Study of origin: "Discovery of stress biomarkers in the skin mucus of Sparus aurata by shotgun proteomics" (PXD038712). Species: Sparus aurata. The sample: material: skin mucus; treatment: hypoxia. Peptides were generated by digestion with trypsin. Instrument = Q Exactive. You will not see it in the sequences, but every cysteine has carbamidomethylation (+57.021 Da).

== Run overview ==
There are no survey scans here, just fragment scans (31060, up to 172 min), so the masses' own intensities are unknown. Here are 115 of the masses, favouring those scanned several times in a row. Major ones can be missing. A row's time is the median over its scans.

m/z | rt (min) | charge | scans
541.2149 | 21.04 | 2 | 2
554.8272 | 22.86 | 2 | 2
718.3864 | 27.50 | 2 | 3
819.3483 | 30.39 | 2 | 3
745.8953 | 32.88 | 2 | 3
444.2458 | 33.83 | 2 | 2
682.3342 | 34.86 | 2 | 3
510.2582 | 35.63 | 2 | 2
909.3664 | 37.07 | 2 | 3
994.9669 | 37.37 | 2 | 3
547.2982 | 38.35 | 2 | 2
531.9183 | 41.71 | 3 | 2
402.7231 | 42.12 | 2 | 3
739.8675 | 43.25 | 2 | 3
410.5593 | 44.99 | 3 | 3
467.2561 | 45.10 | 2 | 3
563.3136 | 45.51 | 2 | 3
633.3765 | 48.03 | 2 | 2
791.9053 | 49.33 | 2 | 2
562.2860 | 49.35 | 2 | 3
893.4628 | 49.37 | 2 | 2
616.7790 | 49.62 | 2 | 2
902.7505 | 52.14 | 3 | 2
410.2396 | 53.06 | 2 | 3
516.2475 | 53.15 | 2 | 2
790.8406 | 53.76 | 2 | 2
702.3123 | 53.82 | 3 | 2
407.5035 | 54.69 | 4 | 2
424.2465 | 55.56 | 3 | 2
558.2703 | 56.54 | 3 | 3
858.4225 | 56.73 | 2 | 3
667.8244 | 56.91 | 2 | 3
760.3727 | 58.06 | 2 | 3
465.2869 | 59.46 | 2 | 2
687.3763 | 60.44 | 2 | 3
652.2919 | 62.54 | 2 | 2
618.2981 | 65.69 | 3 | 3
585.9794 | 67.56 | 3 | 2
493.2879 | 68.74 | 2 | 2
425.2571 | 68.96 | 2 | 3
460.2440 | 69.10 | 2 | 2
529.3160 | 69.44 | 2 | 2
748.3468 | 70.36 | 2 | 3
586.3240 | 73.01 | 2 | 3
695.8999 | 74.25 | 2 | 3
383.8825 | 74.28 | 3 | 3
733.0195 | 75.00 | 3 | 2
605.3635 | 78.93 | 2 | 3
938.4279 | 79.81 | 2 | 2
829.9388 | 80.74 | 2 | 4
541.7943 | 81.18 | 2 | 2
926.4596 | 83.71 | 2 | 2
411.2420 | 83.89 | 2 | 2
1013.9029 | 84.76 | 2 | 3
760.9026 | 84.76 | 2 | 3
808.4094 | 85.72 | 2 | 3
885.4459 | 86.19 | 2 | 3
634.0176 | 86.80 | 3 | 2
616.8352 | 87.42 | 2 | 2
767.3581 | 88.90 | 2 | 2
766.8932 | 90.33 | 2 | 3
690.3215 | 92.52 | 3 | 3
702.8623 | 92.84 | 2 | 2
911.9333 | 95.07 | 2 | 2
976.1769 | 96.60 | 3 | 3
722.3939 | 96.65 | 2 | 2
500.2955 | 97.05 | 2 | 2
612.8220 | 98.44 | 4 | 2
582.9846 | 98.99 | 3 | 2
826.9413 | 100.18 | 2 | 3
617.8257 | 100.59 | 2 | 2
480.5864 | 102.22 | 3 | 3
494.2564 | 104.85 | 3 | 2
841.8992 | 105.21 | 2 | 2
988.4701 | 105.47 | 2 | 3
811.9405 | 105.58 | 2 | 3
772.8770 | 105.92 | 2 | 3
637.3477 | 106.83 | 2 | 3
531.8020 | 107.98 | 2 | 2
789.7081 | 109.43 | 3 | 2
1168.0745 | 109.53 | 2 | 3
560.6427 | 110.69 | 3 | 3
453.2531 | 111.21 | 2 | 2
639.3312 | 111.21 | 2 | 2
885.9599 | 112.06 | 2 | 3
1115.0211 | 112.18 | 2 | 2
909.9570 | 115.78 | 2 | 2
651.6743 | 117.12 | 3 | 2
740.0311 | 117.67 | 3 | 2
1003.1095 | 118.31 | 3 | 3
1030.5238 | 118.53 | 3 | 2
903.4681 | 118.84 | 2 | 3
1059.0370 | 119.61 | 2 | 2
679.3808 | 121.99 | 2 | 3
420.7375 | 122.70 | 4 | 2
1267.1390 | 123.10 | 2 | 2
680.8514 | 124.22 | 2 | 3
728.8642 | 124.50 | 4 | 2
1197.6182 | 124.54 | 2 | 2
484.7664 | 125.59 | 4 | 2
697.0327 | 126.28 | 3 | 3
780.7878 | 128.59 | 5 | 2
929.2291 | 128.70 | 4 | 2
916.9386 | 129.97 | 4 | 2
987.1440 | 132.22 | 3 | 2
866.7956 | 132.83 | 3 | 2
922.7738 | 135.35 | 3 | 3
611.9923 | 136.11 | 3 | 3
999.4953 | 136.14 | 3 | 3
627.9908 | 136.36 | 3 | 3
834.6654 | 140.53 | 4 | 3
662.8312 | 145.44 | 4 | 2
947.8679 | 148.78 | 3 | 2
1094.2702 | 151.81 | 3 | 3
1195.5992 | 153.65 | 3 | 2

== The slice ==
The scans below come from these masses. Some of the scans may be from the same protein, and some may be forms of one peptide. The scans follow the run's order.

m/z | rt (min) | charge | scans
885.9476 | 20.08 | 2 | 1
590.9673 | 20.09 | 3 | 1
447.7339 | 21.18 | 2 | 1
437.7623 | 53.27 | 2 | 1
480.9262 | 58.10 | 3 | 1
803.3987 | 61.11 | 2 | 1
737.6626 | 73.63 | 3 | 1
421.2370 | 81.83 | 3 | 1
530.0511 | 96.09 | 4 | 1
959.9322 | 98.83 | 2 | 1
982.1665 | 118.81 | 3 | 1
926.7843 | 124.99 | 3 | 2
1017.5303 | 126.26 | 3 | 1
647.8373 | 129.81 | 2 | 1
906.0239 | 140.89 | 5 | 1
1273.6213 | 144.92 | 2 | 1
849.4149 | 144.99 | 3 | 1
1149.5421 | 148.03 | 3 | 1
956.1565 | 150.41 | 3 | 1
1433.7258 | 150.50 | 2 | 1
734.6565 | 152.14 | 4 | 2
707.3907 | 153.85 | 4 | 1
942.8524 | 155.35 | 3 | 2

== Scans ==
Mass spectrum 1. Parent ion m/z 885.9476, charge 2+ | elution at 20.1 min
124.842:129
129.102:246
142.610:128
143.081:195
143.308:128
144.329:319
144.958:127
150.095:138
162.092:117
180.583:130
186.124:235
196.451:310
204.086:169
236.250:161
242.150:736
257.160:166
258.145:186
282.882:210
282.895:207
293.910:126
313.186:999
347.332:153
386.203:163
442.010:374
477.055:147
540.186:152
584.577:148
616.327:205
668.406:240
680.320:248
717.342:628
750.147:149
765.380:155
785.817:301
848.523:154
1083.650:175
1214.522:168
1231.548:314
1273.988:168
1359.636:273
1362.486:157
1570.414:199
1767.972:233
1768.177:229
What it could be: {"AAVAVKQEQEPSEEQK": "90%"}
Identified fragments: y1-H2O at 129.10 | b2 at 143.08 | b3 at 242.15 | y2-H2O at 257.16 | y2-NH3 at 258.15 | b4 at 313.19 | y3-H2O at 386.20 | b7 at 668.41 | y11²⁺ at 680.32 | y6 at 717.34 | y13²⁺ at 765.38 | y10-NH3 at 1214.52 | y10 at 1231.55 | y11 at 1359.64

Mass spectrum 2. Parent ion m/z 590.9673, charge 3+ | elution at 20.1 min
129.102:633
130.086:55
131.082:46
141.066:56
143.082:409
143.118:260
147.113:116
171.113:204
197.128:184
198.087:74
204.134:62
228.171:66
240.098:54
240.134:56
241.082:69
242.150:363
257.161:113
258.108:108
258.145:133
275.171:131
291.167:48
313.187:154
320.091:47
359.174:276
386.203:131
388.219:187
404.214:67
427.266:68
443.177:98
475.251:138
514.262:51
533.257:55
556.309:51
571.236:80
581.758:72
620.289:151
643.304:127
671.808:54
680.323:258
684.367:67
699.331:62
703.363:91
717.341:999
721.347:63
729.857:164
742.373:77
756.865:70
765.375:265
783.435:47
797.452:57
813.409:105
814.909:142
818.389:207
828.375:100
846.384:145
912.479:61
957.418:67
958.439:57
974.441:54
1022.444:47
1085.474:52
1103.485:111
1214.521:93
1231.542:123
The same neutral mass as scan 1, in a different charge state and at about the same time. Shared peaks include that scan's b2, b3, b4, y6, y10, y11²⁺ and y13²⁺.
What it could be: {"AAVAVKQEQEPSEEQK": "99%"}
Identified fragments: y1-H2O at 129.10 | y1-NH3 at 130.09 | b2 at 143.08 | internal AV-CO at 143.12 | y1 at 147.11 | internal AV at 171.11 | internal VK at 228.17 | internal QE-H2O at 240.10 | b3 at 242.15 | y2-H2O at 257.16 | internal QE at 258.11 | y2-NH3 at 258.15 | y2 at 275.17 | b4 at 313.19 | y6²⁺ at 359.17 | y3-H2O at 386.20 | y3 at 404.21 | internal AVKQ at 427.27 | internal EPSE at 443.18 | internal KQEQ at 514.26 | y4 at 533.26 | internal PSEEQ at 571.24 | y5 at 620.29 | y11-NH3²⁺ at 671.81 | y11²⁺ at 680.32 | y6-H2O at 699.33 | y6 at 717.34 | y12-NH3²⁺ at 721.35 | y12²⁺ at 729.86 | y13-NH3²⁺ at 756.87 | y13²⁺ at 765.38 | b8 at 797.45 | y14²⁺ at 814.91 | y7-H2O at 828.38 | y7 at 846.38 | y8-NH3 at 957.42 | y8 at 974.44 | y9-H2O at 1085.47 | y9 at 1103.49 | y10-NH3 at 1214.52 | y10 at 1231.54

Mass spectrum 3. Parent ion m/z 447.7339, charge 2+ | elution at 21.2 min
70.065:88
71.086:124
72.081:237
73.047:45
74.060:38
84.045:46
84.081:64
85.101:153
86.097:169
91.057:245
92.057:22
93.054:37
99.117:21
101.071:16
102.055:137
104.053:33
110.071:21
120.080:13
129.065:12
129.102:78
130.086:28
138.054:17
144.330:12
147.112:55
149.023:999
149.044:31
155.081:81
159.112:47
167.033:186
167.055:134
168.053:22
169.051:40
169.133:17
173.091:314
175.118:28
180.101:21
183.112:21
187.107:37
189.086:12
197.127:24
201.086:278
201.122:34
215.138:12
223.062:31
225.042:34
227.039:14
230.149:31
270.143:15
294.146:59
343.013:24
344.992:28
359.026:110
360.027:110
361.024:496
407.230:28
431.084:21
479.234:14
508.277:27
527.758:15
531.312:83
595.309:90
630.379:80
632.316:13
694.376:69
What it could be: {"AEVSTLM[Oxidation]K": "99%"}
Identified fragments: imm. V at 72.08 | imm. T at 74.06 | imm. E-H2O at 84.05 | imm. K-NH3 at 84.08 | imm. L/I at 86.10 | imm. E at 102.06 | imm. M at 104.05 | y1-H2O at 129.10 | y1-NH3 at 130.09 | y1 at 147.11 | a2 at 173.09 | b2 at 201.09 | y2-CH4SO at 230.15 | y2 at 294.15 | y3 at 407.23 | y4 at 508.28 | y5-CH4SO at 531.31 | y5 at 595.31 | y6-CH4SO at 630.38 | y6 at 694.38

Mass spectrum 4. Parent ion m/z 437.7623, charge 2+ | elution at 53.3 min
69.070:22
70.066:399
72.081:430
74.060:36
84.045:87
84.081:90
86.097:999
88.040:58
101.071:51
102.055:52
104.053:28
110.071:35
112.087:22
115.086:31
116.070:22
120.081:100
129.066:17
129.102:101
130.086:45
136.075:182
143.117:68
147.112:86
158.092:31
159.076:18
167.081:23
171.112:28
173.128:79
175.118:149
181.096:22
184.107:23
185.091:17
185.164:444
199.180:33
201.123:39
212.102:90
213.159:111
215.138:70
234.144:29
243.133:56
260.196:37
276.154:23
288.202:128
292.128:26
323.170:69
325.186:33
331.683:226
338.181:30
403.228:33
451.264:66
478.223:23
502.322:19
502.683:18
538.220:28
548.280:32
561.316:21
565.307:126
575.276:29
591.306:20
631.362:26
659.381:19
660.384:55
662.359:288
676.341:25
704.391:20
What it could be: {"LVPNLYR": "95%"}
Identified fragments: imm. P at 70.07 | imm. V at 72.08 | imm. L/I at 86.10 | imm. R-NH3 at 112.09 | imm. Y at 136.08 | y1-NH3 at 158.09 | y1 at 175.12 | internal PN-CO at 184.11 | a2 at 185.16 | internal PN at 212.10 | b2 at 213.16 | y5-NH3²⁺ at 323.17 | internal PNL at 325.19 | y5²⁺ at 331.68 | y2 at 338.18 | y3 at 451.26 | y4-NH3 at 548.28 | y4 at 565.31 | y5 at 662.36

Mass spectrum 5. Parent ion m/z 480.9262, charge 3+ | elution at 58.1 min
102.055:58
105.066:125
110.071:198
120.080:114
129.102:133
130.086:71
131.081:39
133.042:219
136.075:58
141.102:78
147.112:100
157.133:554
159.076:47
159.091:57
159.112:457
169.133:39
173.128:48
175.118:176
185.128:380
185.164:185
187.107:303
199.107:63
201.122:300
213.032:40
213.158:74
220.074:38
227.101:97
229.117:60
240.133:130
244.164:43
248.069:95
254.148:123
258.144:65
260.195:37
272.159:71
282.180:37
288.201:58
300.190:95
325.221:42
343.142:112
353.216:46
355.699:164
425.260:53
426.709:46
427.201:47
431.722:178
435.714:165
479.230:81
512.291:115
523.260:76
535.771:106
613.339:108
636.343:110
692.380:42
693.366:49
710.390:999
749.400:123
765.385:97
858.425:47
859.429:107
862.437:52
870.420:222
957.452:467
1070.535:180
What it could be: {"LASVLSCPTSHLR": "99%"}
Identified fragments: imm. H at 110.07 | internal AS-CO at 131.08 | imm. C(cam) at 133.04 | a2 at 157.13 | internal AS at 159.08 | internal SV-CO at 159.11 | internal LS-CO at 173.13 | y1 at 175.12 | b2 at 185.13 | internal VL-CO at 185.16 | internal SV at 187.11 | internal PT at 199.11 | internal LS at 201.12 | internal VL at 213.16 | internal SC-CO at 220.07 | internal ASV-H2O at 240.13 | a3 at 244.16 | internal SC at 248.07 | b3-H2O at 254.15 | internal ASV at 258.14 | b3 at 272.16 | internal SVL-H2O at 282.18 | y2 at 288.20 | internal SVL at 300.19 | b4-H2O at 353.22 | y6²⁺ at 355.70 | y3 at 425.26 | y7-H2O²⁺ at 426.71 | y7-NH3²⁺ at 427.20 | y7²⁺ at 435.71 | y8²⁺ at 479.23 | y4 at 512.29 | y9²⁺ at 535.77 | y5 at 613.34 | y6-H2O at 692.38 | y6-NH3 at 693.37 | y6 at 710.39 | y7 at 870.42 | y8 at 957.45 | y9 at 1070.54

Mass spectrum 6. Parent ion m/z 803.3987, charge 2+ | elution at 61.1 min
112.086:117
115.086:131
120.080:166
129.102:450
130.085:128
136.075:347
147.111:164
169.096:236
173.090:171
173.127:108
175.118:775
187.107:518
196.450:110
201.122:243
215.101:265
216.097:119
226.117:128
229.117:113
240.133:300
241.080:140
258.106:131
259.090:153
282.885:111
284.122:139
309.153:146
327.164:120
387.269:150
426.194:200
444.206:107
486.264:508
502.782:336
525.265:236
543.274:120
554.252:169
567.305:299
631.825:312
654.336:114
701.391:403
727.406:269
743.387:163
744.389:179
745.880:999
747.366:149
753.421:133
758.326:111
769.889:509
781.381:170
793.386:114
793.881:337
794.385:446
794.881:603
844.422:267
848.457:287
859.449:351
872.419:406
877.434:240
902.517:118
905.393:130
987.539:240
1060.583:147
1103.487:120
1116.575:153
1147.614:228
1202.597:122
What it could be: {"DVEEERFPTQLSR": "99%"}
Identified fragments: imm. R-NH3 at 112.09 | imm. F at 120.08 | internal LS-CO at 173.13 | y1 at 175.12 | a2 at 187.11 | internal LS at 201.12 | b2 at 215.10 | internal VE at 229.12 | internal EE-H2O at 241.08 | internal EE at 259.09 | internal PTQ-H2O at 309.15 | internal PTQ at 327.16 | y4-NH3 at 486.26 | y8²⁺ at 502.78 | y9²⁺ at 567.31 | y10²⁺ at 631.83 | y6 at 701.39 | y12²⁺ at 745.88 | b6 at 758.33 | precursor-H2O²⁺ at 794.39 | precursor-NH3²⁺ at 794.88 | y7 at 848.46 | b7 at 905.39 | y8-NH3 at 987.54 | b9 at 1103.49 | y9-NH3 at 1116.58

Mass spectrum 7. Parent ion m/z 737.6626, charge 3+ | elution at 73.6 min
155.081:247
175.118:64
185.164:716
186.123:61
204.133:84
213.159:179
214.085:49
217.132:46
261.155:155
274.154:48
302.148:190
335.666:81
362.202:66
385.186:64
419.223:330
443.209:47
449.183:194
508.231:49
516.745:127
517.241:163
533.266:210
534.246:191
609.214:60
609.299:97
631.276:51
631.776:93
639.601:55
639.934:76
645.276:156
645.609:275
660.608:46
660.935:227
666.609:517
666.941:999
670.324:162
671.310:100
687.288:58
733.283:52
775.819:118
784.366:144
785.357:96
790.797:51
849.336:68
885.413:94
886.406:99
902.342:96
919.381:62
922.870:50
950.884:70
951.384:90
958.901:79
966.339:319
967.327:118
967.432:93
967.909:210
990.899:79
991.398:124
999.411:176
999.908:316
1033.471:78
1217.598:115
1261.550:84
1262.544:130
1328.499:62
What it could be: no peptide assigned

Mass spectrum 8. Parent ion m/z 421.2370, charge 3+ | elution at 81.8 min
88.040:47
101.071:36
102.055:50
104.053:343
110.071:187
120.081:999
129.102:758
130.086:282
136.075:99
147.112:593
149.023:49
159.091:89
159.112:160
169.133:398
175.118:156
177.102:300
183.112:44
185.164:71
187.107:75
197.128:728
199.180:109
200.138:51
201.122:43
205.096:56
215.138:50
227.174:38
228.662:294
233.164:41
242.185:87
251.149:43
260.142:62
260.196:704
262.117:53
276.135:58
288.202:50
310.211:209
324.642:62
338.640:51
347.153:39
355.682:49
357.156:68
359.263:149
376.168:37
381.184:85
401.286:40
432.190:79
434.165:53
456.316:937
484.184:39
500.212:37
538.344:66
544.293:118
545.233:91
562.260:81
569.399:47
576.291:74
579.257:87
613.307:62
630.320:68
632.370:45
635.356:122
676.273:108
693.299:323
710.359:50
What it could be: {"MKGDFNIPVIK": "99%"}
Identified fragments: imm. D at 88.04 | imm. M at 104.05 | imm. F at 120.08 | y1-H2O at 129.10 | y1-NH3 at 130.09 | y1 at 147.11 | internal PV-CO at 169.13 | internal PV at 197.13 | y4²⁺ at 228.66 | y2-H2O at 242.19 | b2 at 260.14 | y2 at 260.20 | internal FN at 262.12 | internal IPV at 310.21 | b6-NH3²⁺ at 338.64 | b6²⁺ at 347.15 | y3 at 359.26 | b4 at 432.19 | internal GDFN at 434.17 | y4 at 456.32 | y5 at 569.40 | b5 at 579.26 | b6-NH3 at 676.27 | b6 at 693.30

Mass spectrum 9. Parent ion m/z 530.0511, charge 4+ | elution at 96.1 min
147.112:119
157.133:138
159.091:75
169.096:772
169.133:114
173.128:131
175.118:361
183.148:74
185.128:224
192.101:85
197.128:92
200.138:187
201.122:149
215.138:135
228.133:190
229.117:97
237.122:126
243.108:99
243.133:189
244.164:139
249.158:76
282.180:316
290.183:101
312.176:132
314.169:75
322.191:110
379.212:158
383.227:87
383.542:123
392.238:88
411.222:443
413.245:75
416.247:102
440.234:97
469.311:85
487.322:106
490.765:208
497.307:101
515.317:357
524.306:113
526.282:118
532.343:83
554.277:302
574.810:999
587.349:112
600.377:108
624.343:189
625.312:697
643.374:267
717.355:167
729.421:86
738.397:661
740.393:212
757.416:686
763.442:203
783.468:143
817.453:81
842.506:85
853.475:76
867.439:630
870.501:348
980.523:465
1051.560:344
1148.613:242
What it could be: {"KISSVQNIVPALEIANQHR": "99%"}
Identified fragments: internal AL-CO at 157.13 | internal PA at 169.10 | internal VP-CO at 169.13 | internal IS-CO at 173.13 | y1 at 175.12 | internal AL at 185.13 | internal VP at 197.13 | internal VQ-CO at 200.14 | internal IS at 201.12 | internal LE-CO at 215.14 | internal VQ at 228.13 | internal QN at 243.11 | internal LE at 243.13 | b5-H2O²⁺ at 249.16 | internal PAL at 282.18 | y2 at 312.18 | internal ALE at 314.17 | b6²⁺ at 322.19 | b7²⁺ at 379.21 | y10³⁺ at 383.54 | internal PALE at 411.22 | b4 at 416.25 | y3 at 440.23 | a5 at 487.32 | y8²⁺ at 490.77 | b5-H2O at 497.31 | b5 at 515.32 | internal PALEI at 524.31 | y9²⁺ at 526.28 | y4 at 554.28 | y10²⁺ at 574.81 | y11²⁺ at 624.34 | y5 at 625.31 | b6 at 643.37 | a7 at 729.42 | y6 at 738.40 | b7-NH3 at 740.39 | b7 at 757.42 | a8 at 842.51 | b8-NH3 at 853.48 | y7 at 867.44 | b8 at 870.50 | y8 at 980.52 | y9 at 1051.56 | y10 at 1148.61

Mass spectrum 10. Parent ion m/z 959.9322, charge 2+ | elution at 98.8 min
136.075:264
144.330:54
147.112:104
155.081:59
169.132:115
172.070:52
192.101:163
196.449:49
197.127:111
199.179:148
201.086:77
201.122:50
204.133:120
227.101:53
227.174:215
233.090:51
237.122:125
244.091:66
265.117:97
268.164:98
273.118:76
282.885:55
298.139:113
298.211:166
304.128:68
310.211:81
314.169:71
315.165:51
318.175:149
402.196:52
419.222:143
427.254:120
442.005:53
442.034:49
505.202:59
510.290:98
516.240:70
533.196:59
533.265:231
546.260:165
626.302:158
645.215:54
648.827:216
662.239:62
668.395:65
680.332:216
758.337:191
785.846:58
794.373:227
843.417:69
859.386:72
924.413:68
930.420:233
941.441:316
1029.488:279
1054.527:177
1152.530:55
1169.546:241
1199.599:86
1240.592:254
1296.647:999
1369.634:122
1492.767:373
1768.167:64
What it could be: {"YTGNNEADLFNFNTNGK": "99%"}
Identified fragments: imm. Y at 136.08 | y1 at 147.11 | y2 at 204.13 | a2 at 237.12 | b2 at 265.12 | internal TGN at 273.12 | b3-H2O at 304.13 | y3 at 318.18 | y4-NH3 at 402.20 | y4 at 419.22 | y5-NH3 at 516.24 | b5-NH3 at 533.20 | y5 at 533.27 | b6-NH3 at 662.24 | y6 at 680.33 | y7 at 794.37 | y8-NH3 at 924.41 | y8 at 941.44 | y9 at 1054.53 | y10-NH3 at 1152.53 | y10 at 1169.55 | y11 at 1240.59 | y12 at 1369.63

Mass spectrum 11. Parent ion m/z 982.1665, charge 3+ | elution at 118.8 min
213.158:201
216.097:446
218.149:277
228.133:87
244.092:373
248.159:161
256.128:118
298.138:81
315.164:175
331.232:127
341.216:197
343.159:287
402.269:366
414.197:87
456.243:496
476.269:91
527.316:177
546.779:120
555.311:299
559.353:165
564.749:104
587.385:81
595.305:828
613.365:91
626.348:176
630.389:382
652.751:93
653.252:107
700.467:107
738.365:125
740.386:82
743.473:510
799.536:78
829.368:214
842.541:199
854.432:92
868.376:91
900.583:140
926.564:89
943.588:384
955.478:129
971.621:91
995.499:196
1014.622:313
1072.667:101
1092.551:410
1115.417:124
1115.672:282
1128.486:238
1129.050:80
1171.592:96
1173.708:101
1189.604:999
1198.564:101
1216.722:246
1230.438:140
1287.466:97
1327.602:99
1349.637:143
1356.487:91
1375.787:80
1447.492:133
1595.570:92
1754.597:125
What it could be: {"LVQDVANNTNEEAGDGTTTATVLAR[Deamidated]AIAK": "90%"}
Identified fragments: b2 at 213.16 | internal NT at 216.10 | y2 at 218.15 | internal VQ at 228.13 | internal QD at 244.09 | y3 at 331.23 | b3 at 341.22 | internal VQD at 343.16 | y4 at 402.27 | internal QDVA at 414.20 | b4 at 456.24 | a5 at 527.32 | b5 at 555.31 | y5 at 559.35 | y6-NH3 at 613.37 | b6 at 626.35 | y6 at 630.39 | b7 at 740.39 | y7 at 743.47 | y8 at 842.54 | b8 at 854.43 | y9-NH3 at 926.56 | y9 at 943.59 | b9 at 955.48 | y20²⁺ at 995.50 | y10 at 1014.62 | y11 at 1115.67 | b11 at 1198.56 | y12 at 1216.72 | b12 at 1327.60

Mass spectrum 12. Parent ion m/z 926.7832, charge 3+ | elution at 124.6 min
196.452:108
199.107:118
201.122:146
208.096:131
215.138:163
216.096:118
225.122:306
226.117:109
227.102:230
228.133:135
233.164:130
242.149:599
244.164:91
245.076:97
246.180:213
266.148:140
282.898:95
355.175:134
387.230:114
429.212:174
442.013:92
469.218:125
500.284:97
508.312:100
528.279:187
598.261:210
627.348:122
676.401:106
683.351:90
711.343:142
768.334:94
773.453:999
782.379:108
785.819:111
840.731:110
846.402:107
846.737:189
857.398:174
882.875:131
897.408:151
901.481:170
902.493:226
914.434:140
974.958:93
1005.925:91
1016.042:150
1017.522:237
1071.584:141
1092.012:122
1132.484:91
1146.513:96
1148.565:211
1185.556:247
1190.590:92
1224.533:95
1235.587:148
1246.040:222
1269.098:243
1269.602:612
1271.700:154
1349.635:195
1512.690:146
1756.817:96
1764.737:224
What it could be: {"LQPAWNELADKYNSMDEPPAYVVK": "99%"}
Identified fragments: b2-NH3 at 225.12 | b2 at 242.15 | y2 at 246.18 | internal PPA at 266.15 | internal PAW at 355.18 | y7²⁺ at 387.23 | internal PPAY at 429.21 | internal PAWN at 469.22 | y4 at 508.31 | internal PPAYV at 528.28 | internal PAWNE at 598.26 | internal PPAYVV at 627.35 | y6 at 676.40 | internal PAWNEL at 711.34 | y7 at 773.45 | y22³⁺ at 846.40 | y22³⁺+i at 846.74 | y8 at 902.49 | y9 at 1017.52 | y19²⁺ at 1092.01 | y10 at 1148.57 | y11 at 1235.59 | y22²⁺ at 1269.10 | y22²⁺+i at 1269.60 | y12 at 1349.64 | y13 at 1512.69

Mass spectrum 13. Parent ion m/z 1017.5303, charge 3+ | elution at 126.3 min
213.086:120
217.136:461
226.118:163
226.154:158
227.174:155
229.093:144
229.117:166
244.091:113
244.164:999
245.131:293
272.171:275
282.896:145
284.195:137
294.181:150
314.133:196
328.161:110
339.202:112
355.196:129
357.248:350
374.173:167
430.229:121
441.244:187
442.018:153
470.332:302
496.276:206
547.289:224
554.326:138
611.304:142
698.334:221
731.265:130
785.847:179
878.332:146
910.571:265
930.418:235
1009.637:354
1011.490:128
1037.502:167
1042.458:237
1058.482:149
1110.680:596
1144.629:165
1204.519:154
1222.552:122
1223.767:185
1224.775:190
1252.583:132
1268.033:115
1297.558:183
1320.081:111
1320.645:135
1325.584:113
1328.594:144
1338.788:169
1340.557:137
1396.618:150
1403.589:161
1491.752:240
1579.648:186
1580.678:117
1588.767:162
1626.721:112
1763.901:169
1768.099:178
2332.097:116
What it could be: {"TTECSSTFKPLGSSAGTDITVNNVILLPK": "90%"}
Identified fragments: y2-H2O at 226.15 | y2 at 244.16 | b3-H2O at 314.13 | internal VNN at 328.16 | internal PLGS at 355.20 | y3 at 357.25 | internal NNVI at 441.24 | y4 at 470.33 | y8 at 910.57 | y9 at 1009.64 | y10 at 1110.68 | y11 at 1223.77 | y11+i at 1224.78 | b11 at 1252.58 | y12 at 1338.79

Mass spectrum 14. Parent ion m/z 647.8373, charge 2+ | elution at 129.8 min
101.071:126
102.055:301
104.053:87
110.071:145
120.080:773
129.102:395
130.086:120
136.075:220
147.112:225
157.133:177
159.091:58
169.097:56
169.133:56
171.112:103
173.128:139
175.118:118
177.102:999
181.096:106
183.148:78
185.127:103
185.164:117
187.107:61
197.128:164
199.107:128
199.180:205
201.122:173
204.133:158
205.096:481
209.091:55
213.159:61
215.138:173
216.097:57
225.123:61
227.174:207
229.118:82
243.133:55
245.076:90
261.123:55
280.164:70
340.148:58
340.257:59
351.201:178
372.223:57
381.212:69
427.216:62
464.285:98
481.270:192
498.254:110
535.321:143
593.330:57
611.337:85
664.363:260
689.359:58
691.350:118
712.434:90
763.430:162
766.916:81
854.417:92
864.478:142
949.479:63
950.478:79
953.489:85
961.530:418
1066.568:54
What it could be: {"GFEPTVEALFGK": "99%"}
Identified fragments: imm. E at 102.06 | imm. F at 120.08 | y1-H2O at 129.10 | y1-NH3 at 130.09 | y1 at 147.11 | internal AL-CO at 157.13 | internal PT-CO at 171.11 | internal TV-CO at 173.13 | a2 at 177.10 | internal PT-H2O at 181.10 | internal AL at 185.13 | y2-NH3 at 187.11 | internal PT at 199.11 | internal TV at 201.12 | y2 at 204.13 | b2 at 205.10 | internal VE at 229.12 | y3 at 351.20 | internal EPTV at 427.22 | y4 at 464.29 | y9²⁺ at 481.27 | internal PTVEA at 498.25 | y5 at 535.32 | internal PTVEAL at 611.34 | y6 at 664.36 | y7 at 763.43 | y8 at 864.48 | y9 at 961.53

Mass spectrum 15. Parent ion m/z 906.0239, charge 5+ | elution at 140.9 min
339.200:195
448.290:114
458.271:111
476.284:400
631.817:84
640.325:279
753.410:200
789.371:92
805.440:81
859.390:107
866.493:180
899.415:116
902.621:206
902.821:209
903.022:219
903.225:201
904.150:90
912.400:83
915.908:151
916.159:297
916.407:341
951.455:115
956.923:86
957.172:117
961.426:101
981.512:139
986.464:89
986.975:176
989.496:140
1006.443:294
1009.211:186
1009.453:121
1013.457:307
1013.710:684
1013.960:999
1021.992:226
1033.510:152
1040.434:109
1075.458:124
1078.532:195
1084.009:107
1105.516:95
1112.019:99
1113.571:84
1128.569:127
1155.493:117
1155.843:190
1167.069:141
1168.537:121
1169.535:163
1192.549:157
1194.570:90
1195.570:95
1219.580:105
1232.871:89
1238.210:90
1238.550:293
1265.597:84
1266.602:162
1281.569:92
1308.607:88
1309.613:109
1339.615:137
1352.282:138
What it could be: {"KFTVPLQTFCSSDLDRPLKVDCSDHDSDGSHDLIGSFTTK": "60%"}
Identified fragments: a4 at 448.29 | b8²⁺ at 458.27 | b4 at 476.28 | y12²⁺ at 631.82 | y6 at 640.33 | y7 at 753.41 | y8 at 866.49 | precursor-NH3⁵⁺ at 902.62 | precursor-NH3⁵⁺+i at 902.82 | precursor-NH3⁵⁺+2i at 903.02 | precursor-NH3⁵⁺+3i at 903.23 | y17²⁺ at 916.41 | y9 at 981.51 | y31³⁺ at 1155.49 | y33³⁺ at 1238.21 | y33³⁺+i at 1238.55

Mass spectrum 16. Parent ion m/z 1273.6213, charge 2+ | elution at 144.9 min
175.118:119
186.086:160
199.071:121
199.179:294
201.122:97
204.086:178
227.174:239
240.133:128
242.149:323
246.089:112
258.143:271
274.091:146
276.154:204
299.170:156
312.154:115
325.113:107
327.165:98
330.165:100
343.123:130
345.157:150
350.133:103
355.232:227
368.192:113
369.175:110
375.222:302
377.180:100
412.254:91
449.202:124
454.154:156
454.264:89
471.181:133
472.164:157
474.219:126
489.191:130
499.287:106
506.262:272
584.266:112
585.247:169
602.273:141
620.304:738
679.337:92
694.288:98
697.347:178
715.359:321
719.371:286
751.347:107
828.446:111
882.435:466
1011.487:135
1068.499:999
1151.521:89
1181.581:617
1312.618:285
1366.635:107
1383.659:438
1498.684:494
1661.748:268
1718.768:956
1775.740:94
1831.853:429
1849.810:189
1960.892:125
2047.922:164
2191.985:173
What it could be: {"ILQGSSELGYDAMLGEYVNMVEK": "90%"}
Identified fragments: internal QG at 186.09 | a2 at 199.18 | b2 at 227.17 | internal LQ at 242.15 | internal NM at 246.09 | y2-H2O at 258.14 | y2 at 276.15 | internal LQG at 299.17 | internal SEL-H2O at 312.15 | internal SEL at 330.17 | internal VNM at 345.16 | internal YDA at 350.13 | b3 at 355.23 | y3 at 375.22 | internal YVN at 377.18 | b4 at 412.25 | internal LGYD at 449.20 | b5 at 499.29 | y4 at 506.26 | y5 at 620.30 | b7-H2O at 697.35 | b7 at 715.36 | y6 at 719.37 | b8 at 828.45 | y7 at 882.44 | y9 at 1068.50 | y21-H2O²⁺ at 1151.52 | y10 at 1181.58 | y11 at 1312.62 | y12-NH3 at 1366.64 | y12 at 1383.66 | y13 at 1498.68 | y14 at 1661.75 | y15 at 1718.77 | y16 at 1831.85 | y17 at 1960.89 | y18 at 2047.92 | y20 at 2191.99

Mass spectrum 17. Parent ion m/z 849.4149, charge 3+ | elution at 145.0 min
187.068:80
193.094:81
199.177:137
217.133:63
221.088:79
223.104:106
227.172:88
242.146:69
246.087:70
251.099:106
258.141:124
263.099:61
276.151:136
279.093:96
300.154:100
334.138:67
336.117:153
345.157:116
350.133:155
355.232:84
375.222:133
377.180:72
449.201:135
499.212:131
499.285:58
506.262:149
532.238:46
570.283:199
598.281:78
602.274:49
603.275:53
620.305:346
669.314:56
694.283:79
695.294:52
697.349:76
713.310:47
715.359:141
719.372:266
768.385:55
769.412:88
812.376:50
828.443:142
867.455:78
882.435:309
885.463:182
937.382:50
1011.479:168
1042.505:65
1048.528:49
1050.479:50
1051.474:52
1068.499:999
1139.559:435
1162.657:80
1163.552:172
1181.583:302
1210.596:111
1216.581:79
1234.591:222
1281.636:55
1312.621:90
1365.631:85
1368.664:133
Same neutral mass as scan 16, in a different charge state and at about the same time. Recurring here: scan 16's y3, y4, y5, y6, y7, y9, y10 and y11.
What it could be: {"ILQGSSELGYDAMLGEYVNMVEK": "90%"}
Identified fragments: a2 at 199.18 | b2 at 227.17 | y2-H2O at 258.14 | y2 at 276.15 | internal ELG at 300.15 | internal GYD at 336.12 | internal VNM at 345.16 | internal YDA at 350.13 | b3 at 355.23 | y3 at 375.22 | internal YVN at 377.18 | internal LGYD at 449.20 | b5 at 499.29 | y4 at 506.26 | y5-NH3 at 603.28 | y5 at 620.31 | b7-H2O at 697.35 | b7 at 715.36 | y6 at 719.37 | b8 at 828.44 | b9-H2O at 867.46 | y7 at 882.44 | b9 at 885.46 | y8 at 1011.48 | b10 at 1048.53 | y9-H2O at 1050.48 | y9-NH3 at 1051.47 | y9 at 1068.50 | b11 at 1163.55 | y10 at 1181.58 | b12-H2O at 1216.58 | b12 at 1234.59 | y11 at 1312.62 | b13 at 1365.63
Likely also present: SYIEGYVPSQADVAVFDAISAAPSADLCHALR, 4+, precursor 849.17. Ions: b6 at 713.31 | y6 at 769.41 | b7 at 812.38 | y9 at 1042.51 | y10 at 1139.56 | y11 at 1210.60 | y12 at 1281.64 | y13 at 1368.66

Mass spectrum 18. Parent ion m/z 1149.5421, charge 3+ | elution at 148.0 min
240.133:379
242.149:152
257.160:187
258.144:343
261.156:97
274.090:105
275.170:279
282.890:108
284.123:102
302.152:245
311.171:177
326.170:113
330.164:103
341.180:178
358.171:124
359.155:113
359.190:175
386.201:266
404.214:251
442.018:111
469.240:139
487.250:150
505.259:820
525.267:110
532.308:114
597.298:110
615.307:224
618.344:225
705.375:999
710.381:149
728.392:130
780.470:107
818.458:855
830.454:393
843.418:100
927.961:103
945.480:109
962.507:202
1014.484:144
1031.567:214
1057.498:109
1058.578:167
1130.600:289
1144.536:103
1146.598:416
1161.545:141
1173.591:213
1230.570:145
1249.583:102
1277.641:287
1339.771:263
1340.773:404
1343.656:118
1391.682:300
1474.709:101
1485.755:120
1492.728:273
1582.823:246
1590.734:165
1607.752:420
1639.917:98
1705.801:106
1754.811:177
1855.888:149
What it could be: {"ASVTQQLDNGFSLETTFDTNMDNVLSLTEQK": "99%"}
Identified fragments: b3-H2O at 240.13 | internal QL at 242.15 | y2-H2O at 257.16 | b3 at 258.14 | y2 at 275.17 | internal SLE at 330.16 | b4-H2O at 341.18 | internal TQQ at 358.17 | internal TEQ at 359.16 | b4 at 359.19 | y3-H2O at 386.20 | y3 at 404.21 | b5-H2O at 469.24 | b5 at 487.25 | y4 at 505.26 | b6-H2O at 597.30 | b6 at 615.31 | y5 at 618.34 | y6 at 705.38 | b7-H2O at 710.38 | b7 at 728.39 | y7 at 818.46 | b8 at 843.42 | b10 at 1014.48 | y9 at 1031.57 | y10 at 1146.60 | b11 at 1161.55 | b12-H2O at 1230.57 | y11 at 1277.64 | b13-H2O at 1343.66 | y12 at 1391.68 | y13-H2O at 1474.71 | y13 at 1492.73 | y14-NH3 at 1590.73 | y14 at 1607.75 | y15 at 1754.81

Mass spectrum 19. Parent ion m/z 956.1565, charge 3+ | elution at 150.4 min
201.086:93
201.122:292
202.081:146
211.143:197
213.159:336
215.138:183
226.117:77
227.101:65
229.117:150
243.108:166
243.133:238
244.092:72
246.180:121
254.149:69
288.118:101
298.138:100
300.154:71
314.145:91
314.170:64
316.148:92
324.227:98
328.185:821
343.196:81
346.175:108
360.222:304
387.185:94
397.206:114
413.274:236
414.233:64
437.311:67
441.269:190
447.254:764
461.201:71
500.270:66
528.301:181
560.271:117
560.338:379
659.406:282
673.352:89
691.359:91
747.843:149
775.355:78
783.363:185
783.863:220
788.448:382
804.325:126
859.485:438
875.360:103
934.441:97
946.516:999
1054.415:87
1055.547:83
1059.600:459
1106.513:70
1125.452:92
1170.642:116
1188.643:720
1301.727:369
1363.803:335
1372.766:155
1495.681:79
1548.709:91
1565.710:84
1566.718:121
What it could be: {"LVDISYGGENGFNQAIELSAEVLSNVK": "99%"}
Identified fragments: internal AE at 201.09 | internal IS at 201.12 | internal SN at 202.08 | b2 at 213.16 | internal IE-CO at 215.14 | internal DI at 229.12 | internal NQ at 243.11 | internal IE at 243.13 | internal EN at 244.09 | y2 at 246.18 | internal SAE at 288.12 | internal DIS-H2O at 298.14 | internal AEV at 300.15 | internal NQA at 314.15 | internal AIE at 314.17 | internal DIS at 316.15 | b3 at 328.19 | y3-NH3 at 343.20 | y3 at 360.22 | internal SAEV at 387.19 | a4 at 413.27 | internal VLSN at 414.23 | b4 at 441.27 | y4 at 447.25 | b5 at 528.30 | y5 at 560.34 | y6 at 659.41 | b6-H2O at 673.35 | b6 at 691.36 | y7 at 788.45 | y8 at 859.49 | b9 at 934.44 | y9 at 946.52 | y10 at 1059.60 | y11-H2O at 1170.64 | y11 at 1188.64 | y12 at 1301.73 | y13 at 1372.77 | b15 at 1565.71 | b15+i at 1566.72

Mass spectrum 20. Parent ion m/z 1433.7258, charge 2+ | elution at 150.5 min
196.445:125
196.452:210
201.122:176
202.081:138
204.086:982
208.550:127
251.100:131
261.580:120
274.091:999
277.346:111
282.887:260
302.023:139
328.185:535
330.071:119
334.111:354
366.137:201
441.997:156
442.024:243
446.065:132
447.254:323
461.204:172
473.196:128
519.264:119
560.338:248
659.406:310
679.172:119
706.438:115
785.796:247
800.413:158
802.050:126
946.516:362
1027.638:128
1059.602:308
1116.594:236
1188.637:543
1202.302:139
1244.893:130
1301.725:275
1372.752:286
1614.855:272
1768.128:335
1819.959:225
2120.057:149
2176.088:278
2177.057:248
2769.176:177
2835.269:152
The same neutral mass as scan 19, in a different charge state and at about the same time. Recurring here: scan 19's y4, y5, y6, y9, y10, y11, y12 and y13.
What it could be: {"LVDISYGGENGFNQAIELSAEVLSNVK": "90%"}
Identified fragments: b3 at 328.19 | y4 at 447.25 | y5 at 560.34 | y6 at 659.41 | y9 at 946.52 | y10 at 1059.60 | y11 at 1188.64 | y12 at 1301.73 | y13 at 1372.75 | y15 at 1614.86 | y21 at 2176.09

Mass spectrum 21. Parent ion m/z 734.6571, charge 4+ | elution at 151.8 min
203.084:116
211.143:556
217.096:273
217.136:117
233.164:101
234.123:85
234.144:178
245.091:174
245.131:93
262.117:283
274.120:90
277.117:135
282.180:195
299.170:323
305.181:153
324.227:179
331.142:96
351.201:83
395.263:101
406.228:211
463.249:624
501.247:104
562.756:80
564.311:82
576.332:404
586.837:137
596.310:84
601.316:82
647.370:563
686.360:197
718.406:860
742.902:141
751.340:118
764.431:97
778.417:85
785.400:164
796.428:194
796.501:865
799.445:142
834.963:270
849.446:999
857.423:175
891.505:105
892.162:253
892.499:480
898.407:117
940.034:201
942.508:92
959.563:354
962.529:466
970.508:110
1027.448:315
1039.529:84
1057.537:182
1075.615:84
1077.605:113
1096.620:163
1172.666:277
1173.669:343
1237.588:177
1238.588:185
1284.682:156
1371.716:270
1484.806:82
What it could be: {"FNPIRDNISPLALISGMHYPLAQLVR": "99%"}
Identified fragments: a2 at 234.12 | b2-NH3 at 245.09 | b2 at 262.12 | internal PLA at 282.18 | internal PLAL at 395.26 | internal PIRDN at 596.31 | y12²⁺ at 686.36 | y13²⁺ at 742.90 | y7 at 796.50 | y14²⁺ at 799.45 | y15²⁺ at 834.96 | b7 at 857.42 | y16²⁺ at 891.51 | y24³⁺ at 892.16 | y24³⁺+i at 892.50 | y17²⁺ at 940.03 | a8 at 942.51 | y8 at 959.56 | b8 at 970.51 | b9-H2O at 1039.53 | b9 at 1057.54 | y9 at 1096.62 | y11 at 1284.68 | y12 at 1371.72 | y13 at 1484.81
Likely also present: VAQMASYFEPLIMAAIGTASK, 3+, precursor 733.71. Ions: y2 at 234.14 | b3 at 299.17 | y3 at 305.18 | y4 at 406.23 | y5 at 463.25 | b5 at 501.25 | y6 at 576.33 | y7 at 647.37 | y8 at 718.41 | b7 at 751.34 | y9 at 849.45 | b8 at 898.41 | y10 at 962.53 | b9 at 1027.45 | y11 at 1075.62 | y12 at 1172.67 | b11 at 1237.59

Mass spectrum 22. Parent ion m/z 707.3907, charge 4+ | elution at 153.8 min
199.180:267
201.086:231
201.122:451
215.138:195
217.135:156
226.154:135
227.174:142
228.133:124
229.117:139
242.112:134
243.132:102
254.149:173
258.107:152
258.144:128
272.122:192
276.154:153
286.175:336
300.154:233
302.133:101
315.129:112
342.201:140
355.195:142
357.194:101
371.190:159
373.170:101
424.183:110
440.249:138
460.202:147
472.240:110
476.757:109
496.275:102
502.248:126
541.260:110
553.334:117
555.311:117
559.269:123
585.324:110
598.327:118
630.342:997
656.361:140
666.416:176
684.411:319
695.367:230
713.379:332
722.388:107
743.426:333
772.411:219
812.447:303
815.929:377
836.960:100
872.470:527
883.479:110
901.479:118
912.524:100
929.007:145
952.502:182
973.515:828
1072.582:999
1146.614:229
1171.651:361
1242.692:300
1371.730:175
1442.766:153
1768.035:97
What it could be: {"TALLDAAGVASLLSTAEAVVTEIPKEEK": "98%"}
Identified fragments: internal LL-CO at 199.18 | internal AE at 201.09 | internal SL at 201.12 | internal EI-CO at 215.14 | internal PK at 226.15 | internal LL at 227.17 | internal AGV at 228.13 | internal LD at 229.12 | internal EI at 243.13 | internal DAA at 258.11 | y2-H2O at 258.14 | internal AEA at 272.12 | y2 at 276.15 | b3 at 286.18 | internal LDA at 300.15 | internal TAE at 302.13 | internal DAAG at 315.13 | internal LLD at 342.20 | internal PKE at 355.20 | internal LDAA at 371.19 | internal TAEA at 373.17 | b5-H2O at 496.28 | b6 at 585.32 | y5 at 630.34 | b7 at 656.36 | b8-H2O at 695.37 | b8 at 713.38 | y6 at 743.43 | y14²⁺ at 772.41 | b9 at 812.45 | y15²⁺ at 815.93 | y7 at 872.47 | b10 at 883.48 | y17²⁺ at 929.01 | b11-H2O at 952.50 | y8 at 973.52 | y9 at 1072.58 | y10 at 1171.65 | y11 at 1242.69 | y12 at 1371.73 | y13 at 1442.77

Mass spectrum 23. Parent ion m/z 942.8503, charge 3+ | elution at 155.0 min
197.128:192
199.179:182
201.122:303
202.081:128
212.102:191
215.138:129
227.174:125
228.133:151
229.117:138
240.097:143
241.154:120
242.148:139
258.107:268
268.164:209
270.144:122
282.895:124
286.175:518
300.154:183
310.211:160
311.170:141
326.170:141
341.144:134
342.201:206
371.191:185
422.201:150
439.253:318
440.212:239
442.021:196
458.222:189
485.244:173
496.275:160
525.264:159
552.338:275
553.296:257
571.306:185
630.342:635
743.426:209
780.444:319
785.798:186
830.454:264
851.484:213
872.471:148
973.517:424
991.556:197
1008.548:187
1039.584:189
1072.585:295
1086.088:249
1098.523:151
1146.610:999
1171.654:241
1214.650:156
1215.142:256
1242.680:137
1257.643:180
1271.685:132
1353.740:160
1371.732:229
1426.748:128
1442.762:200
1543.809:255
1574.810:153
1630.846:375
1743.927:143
Same neutral mass as scan 22, at another charge. Shared peaks include that scan's y6, y7, y8, y9, y10, y11, y12 and y13.
What it could be: {"TALLDAAGVASLLSTAEAVVTEIPKEEK": "98%"}
Identified fragments: internal AGV at 228.13 | internal DAA at 258.11 | b3-H2O at 268.16 | b3 at 286.18 | internal LDA at 300.15 | internal LLD at 342.20 | internal LDAA at 371.19 | b5-H2O at 496.28 | y5 at 630.34 | y6 at 743.43 | y7 at 872.47 | y8 at 973.52 | y9 at 1072.59 | y21²⁺ at 1086.09 | y10 at 1171.65 | y24²⁺ at 1214.65 | y24²⁺+i at 1215.14 | y11 at 1242.68 | y12 at 1371.73 | y13 at 1442.76 | y14 at 1543.81 | y15 at 1630.85 | y16 at 1743.93

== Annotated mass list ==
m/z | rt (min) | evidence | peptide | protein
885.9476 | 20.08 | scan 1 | AAVAVKQEQEPSEEQK | TXNDC5
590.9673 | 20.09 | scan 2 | AAVAVKQEQEPSEEQK | TXNDC5
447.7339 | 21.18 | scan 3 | AEVSTLM[Oxidation]K | apobb.1
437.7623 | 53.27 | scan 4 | LVPNLYR | apobb.1
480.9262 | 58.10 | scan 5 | LASVLSCPTSHLR | NACHT domain-containing protein (A0A671VLE3)
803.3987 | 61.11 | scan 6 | DVEEERFPTQLSR | SMU1
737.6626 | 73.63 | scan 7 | unassigned | -
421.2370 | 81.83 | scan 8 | MKGDFNIPVIK | apobb.1
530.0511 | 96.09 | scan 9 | KISSVQNIVPALEIANQHR | HSPD1
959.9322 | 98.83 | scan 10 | YTGNNEADLFNFNTNGK | apobb.1
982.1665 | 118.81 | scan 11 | LVQDVANNTNEEAGDGTTTATVLAR[Deamidated]AIAK | HSPD1
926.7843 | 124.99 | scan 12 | LQPAWNELADKYNSMDEPPAYVVK | TXNDC5
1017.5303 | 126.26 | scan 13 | TTECSSTFKPLGSSAGTDITVNNVILLPK | SMU1
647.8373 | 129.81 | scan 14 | GFEPTVEALFGK | apobb.1
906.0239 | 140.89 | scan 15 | KFTVPLQTFCSSDLDRPLKVDCSDHDSDGSHDLIGSFTTK (uncertain) | CPNE1, if the peptide is right
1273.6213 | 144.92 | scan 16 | ILQGSSELGYDAMLGEYVNMVEK | HSPD1
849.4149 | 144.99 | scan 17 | ILQGSSELGYDAMLGEYVNMVEK | HSPD1
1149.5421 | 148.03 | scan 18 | ASVTQQLDNGFSLETTFDTNMDNVLSLTEQK | apobb.1
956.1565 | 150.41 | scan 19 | LVDISYGGENGFNQAIELSAEVLSNVK | ETF1
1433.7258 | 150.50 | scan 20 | LVDISYGGENGFNQAIELSAEVLSNVK | ETF1
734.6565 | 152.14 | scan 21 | FNPIRDNISPLALISGMHYPLAQLVR | apobb.1
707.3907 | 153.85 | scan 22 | TALLDAAGVASLLSTAEAVVTEIPKEEK | HSPD1
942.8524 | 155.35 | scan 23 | TALLDAAGVASLLSTAEAVVTEIPKEEK | HSPD1

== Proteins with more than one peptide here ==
- Scans 1, 2 and 12: 2 peptides of Thioredoxin domain-containing protein 5 (TXNDC5, A0A671VP65). These scans cover residues 69-92 and 271-286 of its 412 residues.
- Scans 3, 4, 8, 10, 14, 18 and 21: 7 peptides of Vitellogenin domain-containing protein (apobb.1, A0A671W5I3). These scans cover residues 188-213, 653-664, 1276-1283, 1809-1839, 2354-2360, 3114-3124 and 3224-3240 of its 3765 residues.
- Scans 6 and 13: 2 peptides of WD40 repeat-containing protein SMU1 (SMU1, A0A671UDJ6). These scans cover residues 195-207 and 380-408 of its 513 residues.
- Scans 9, 11, 16, 17, 22 and 23: 4 peptides of 60 kDa heat shock protein, mitochondrial (HSPD1, A0A671YK64). These scans cover residues 97-125, 250-268, 494-516 and 527-554 of its 579 residues.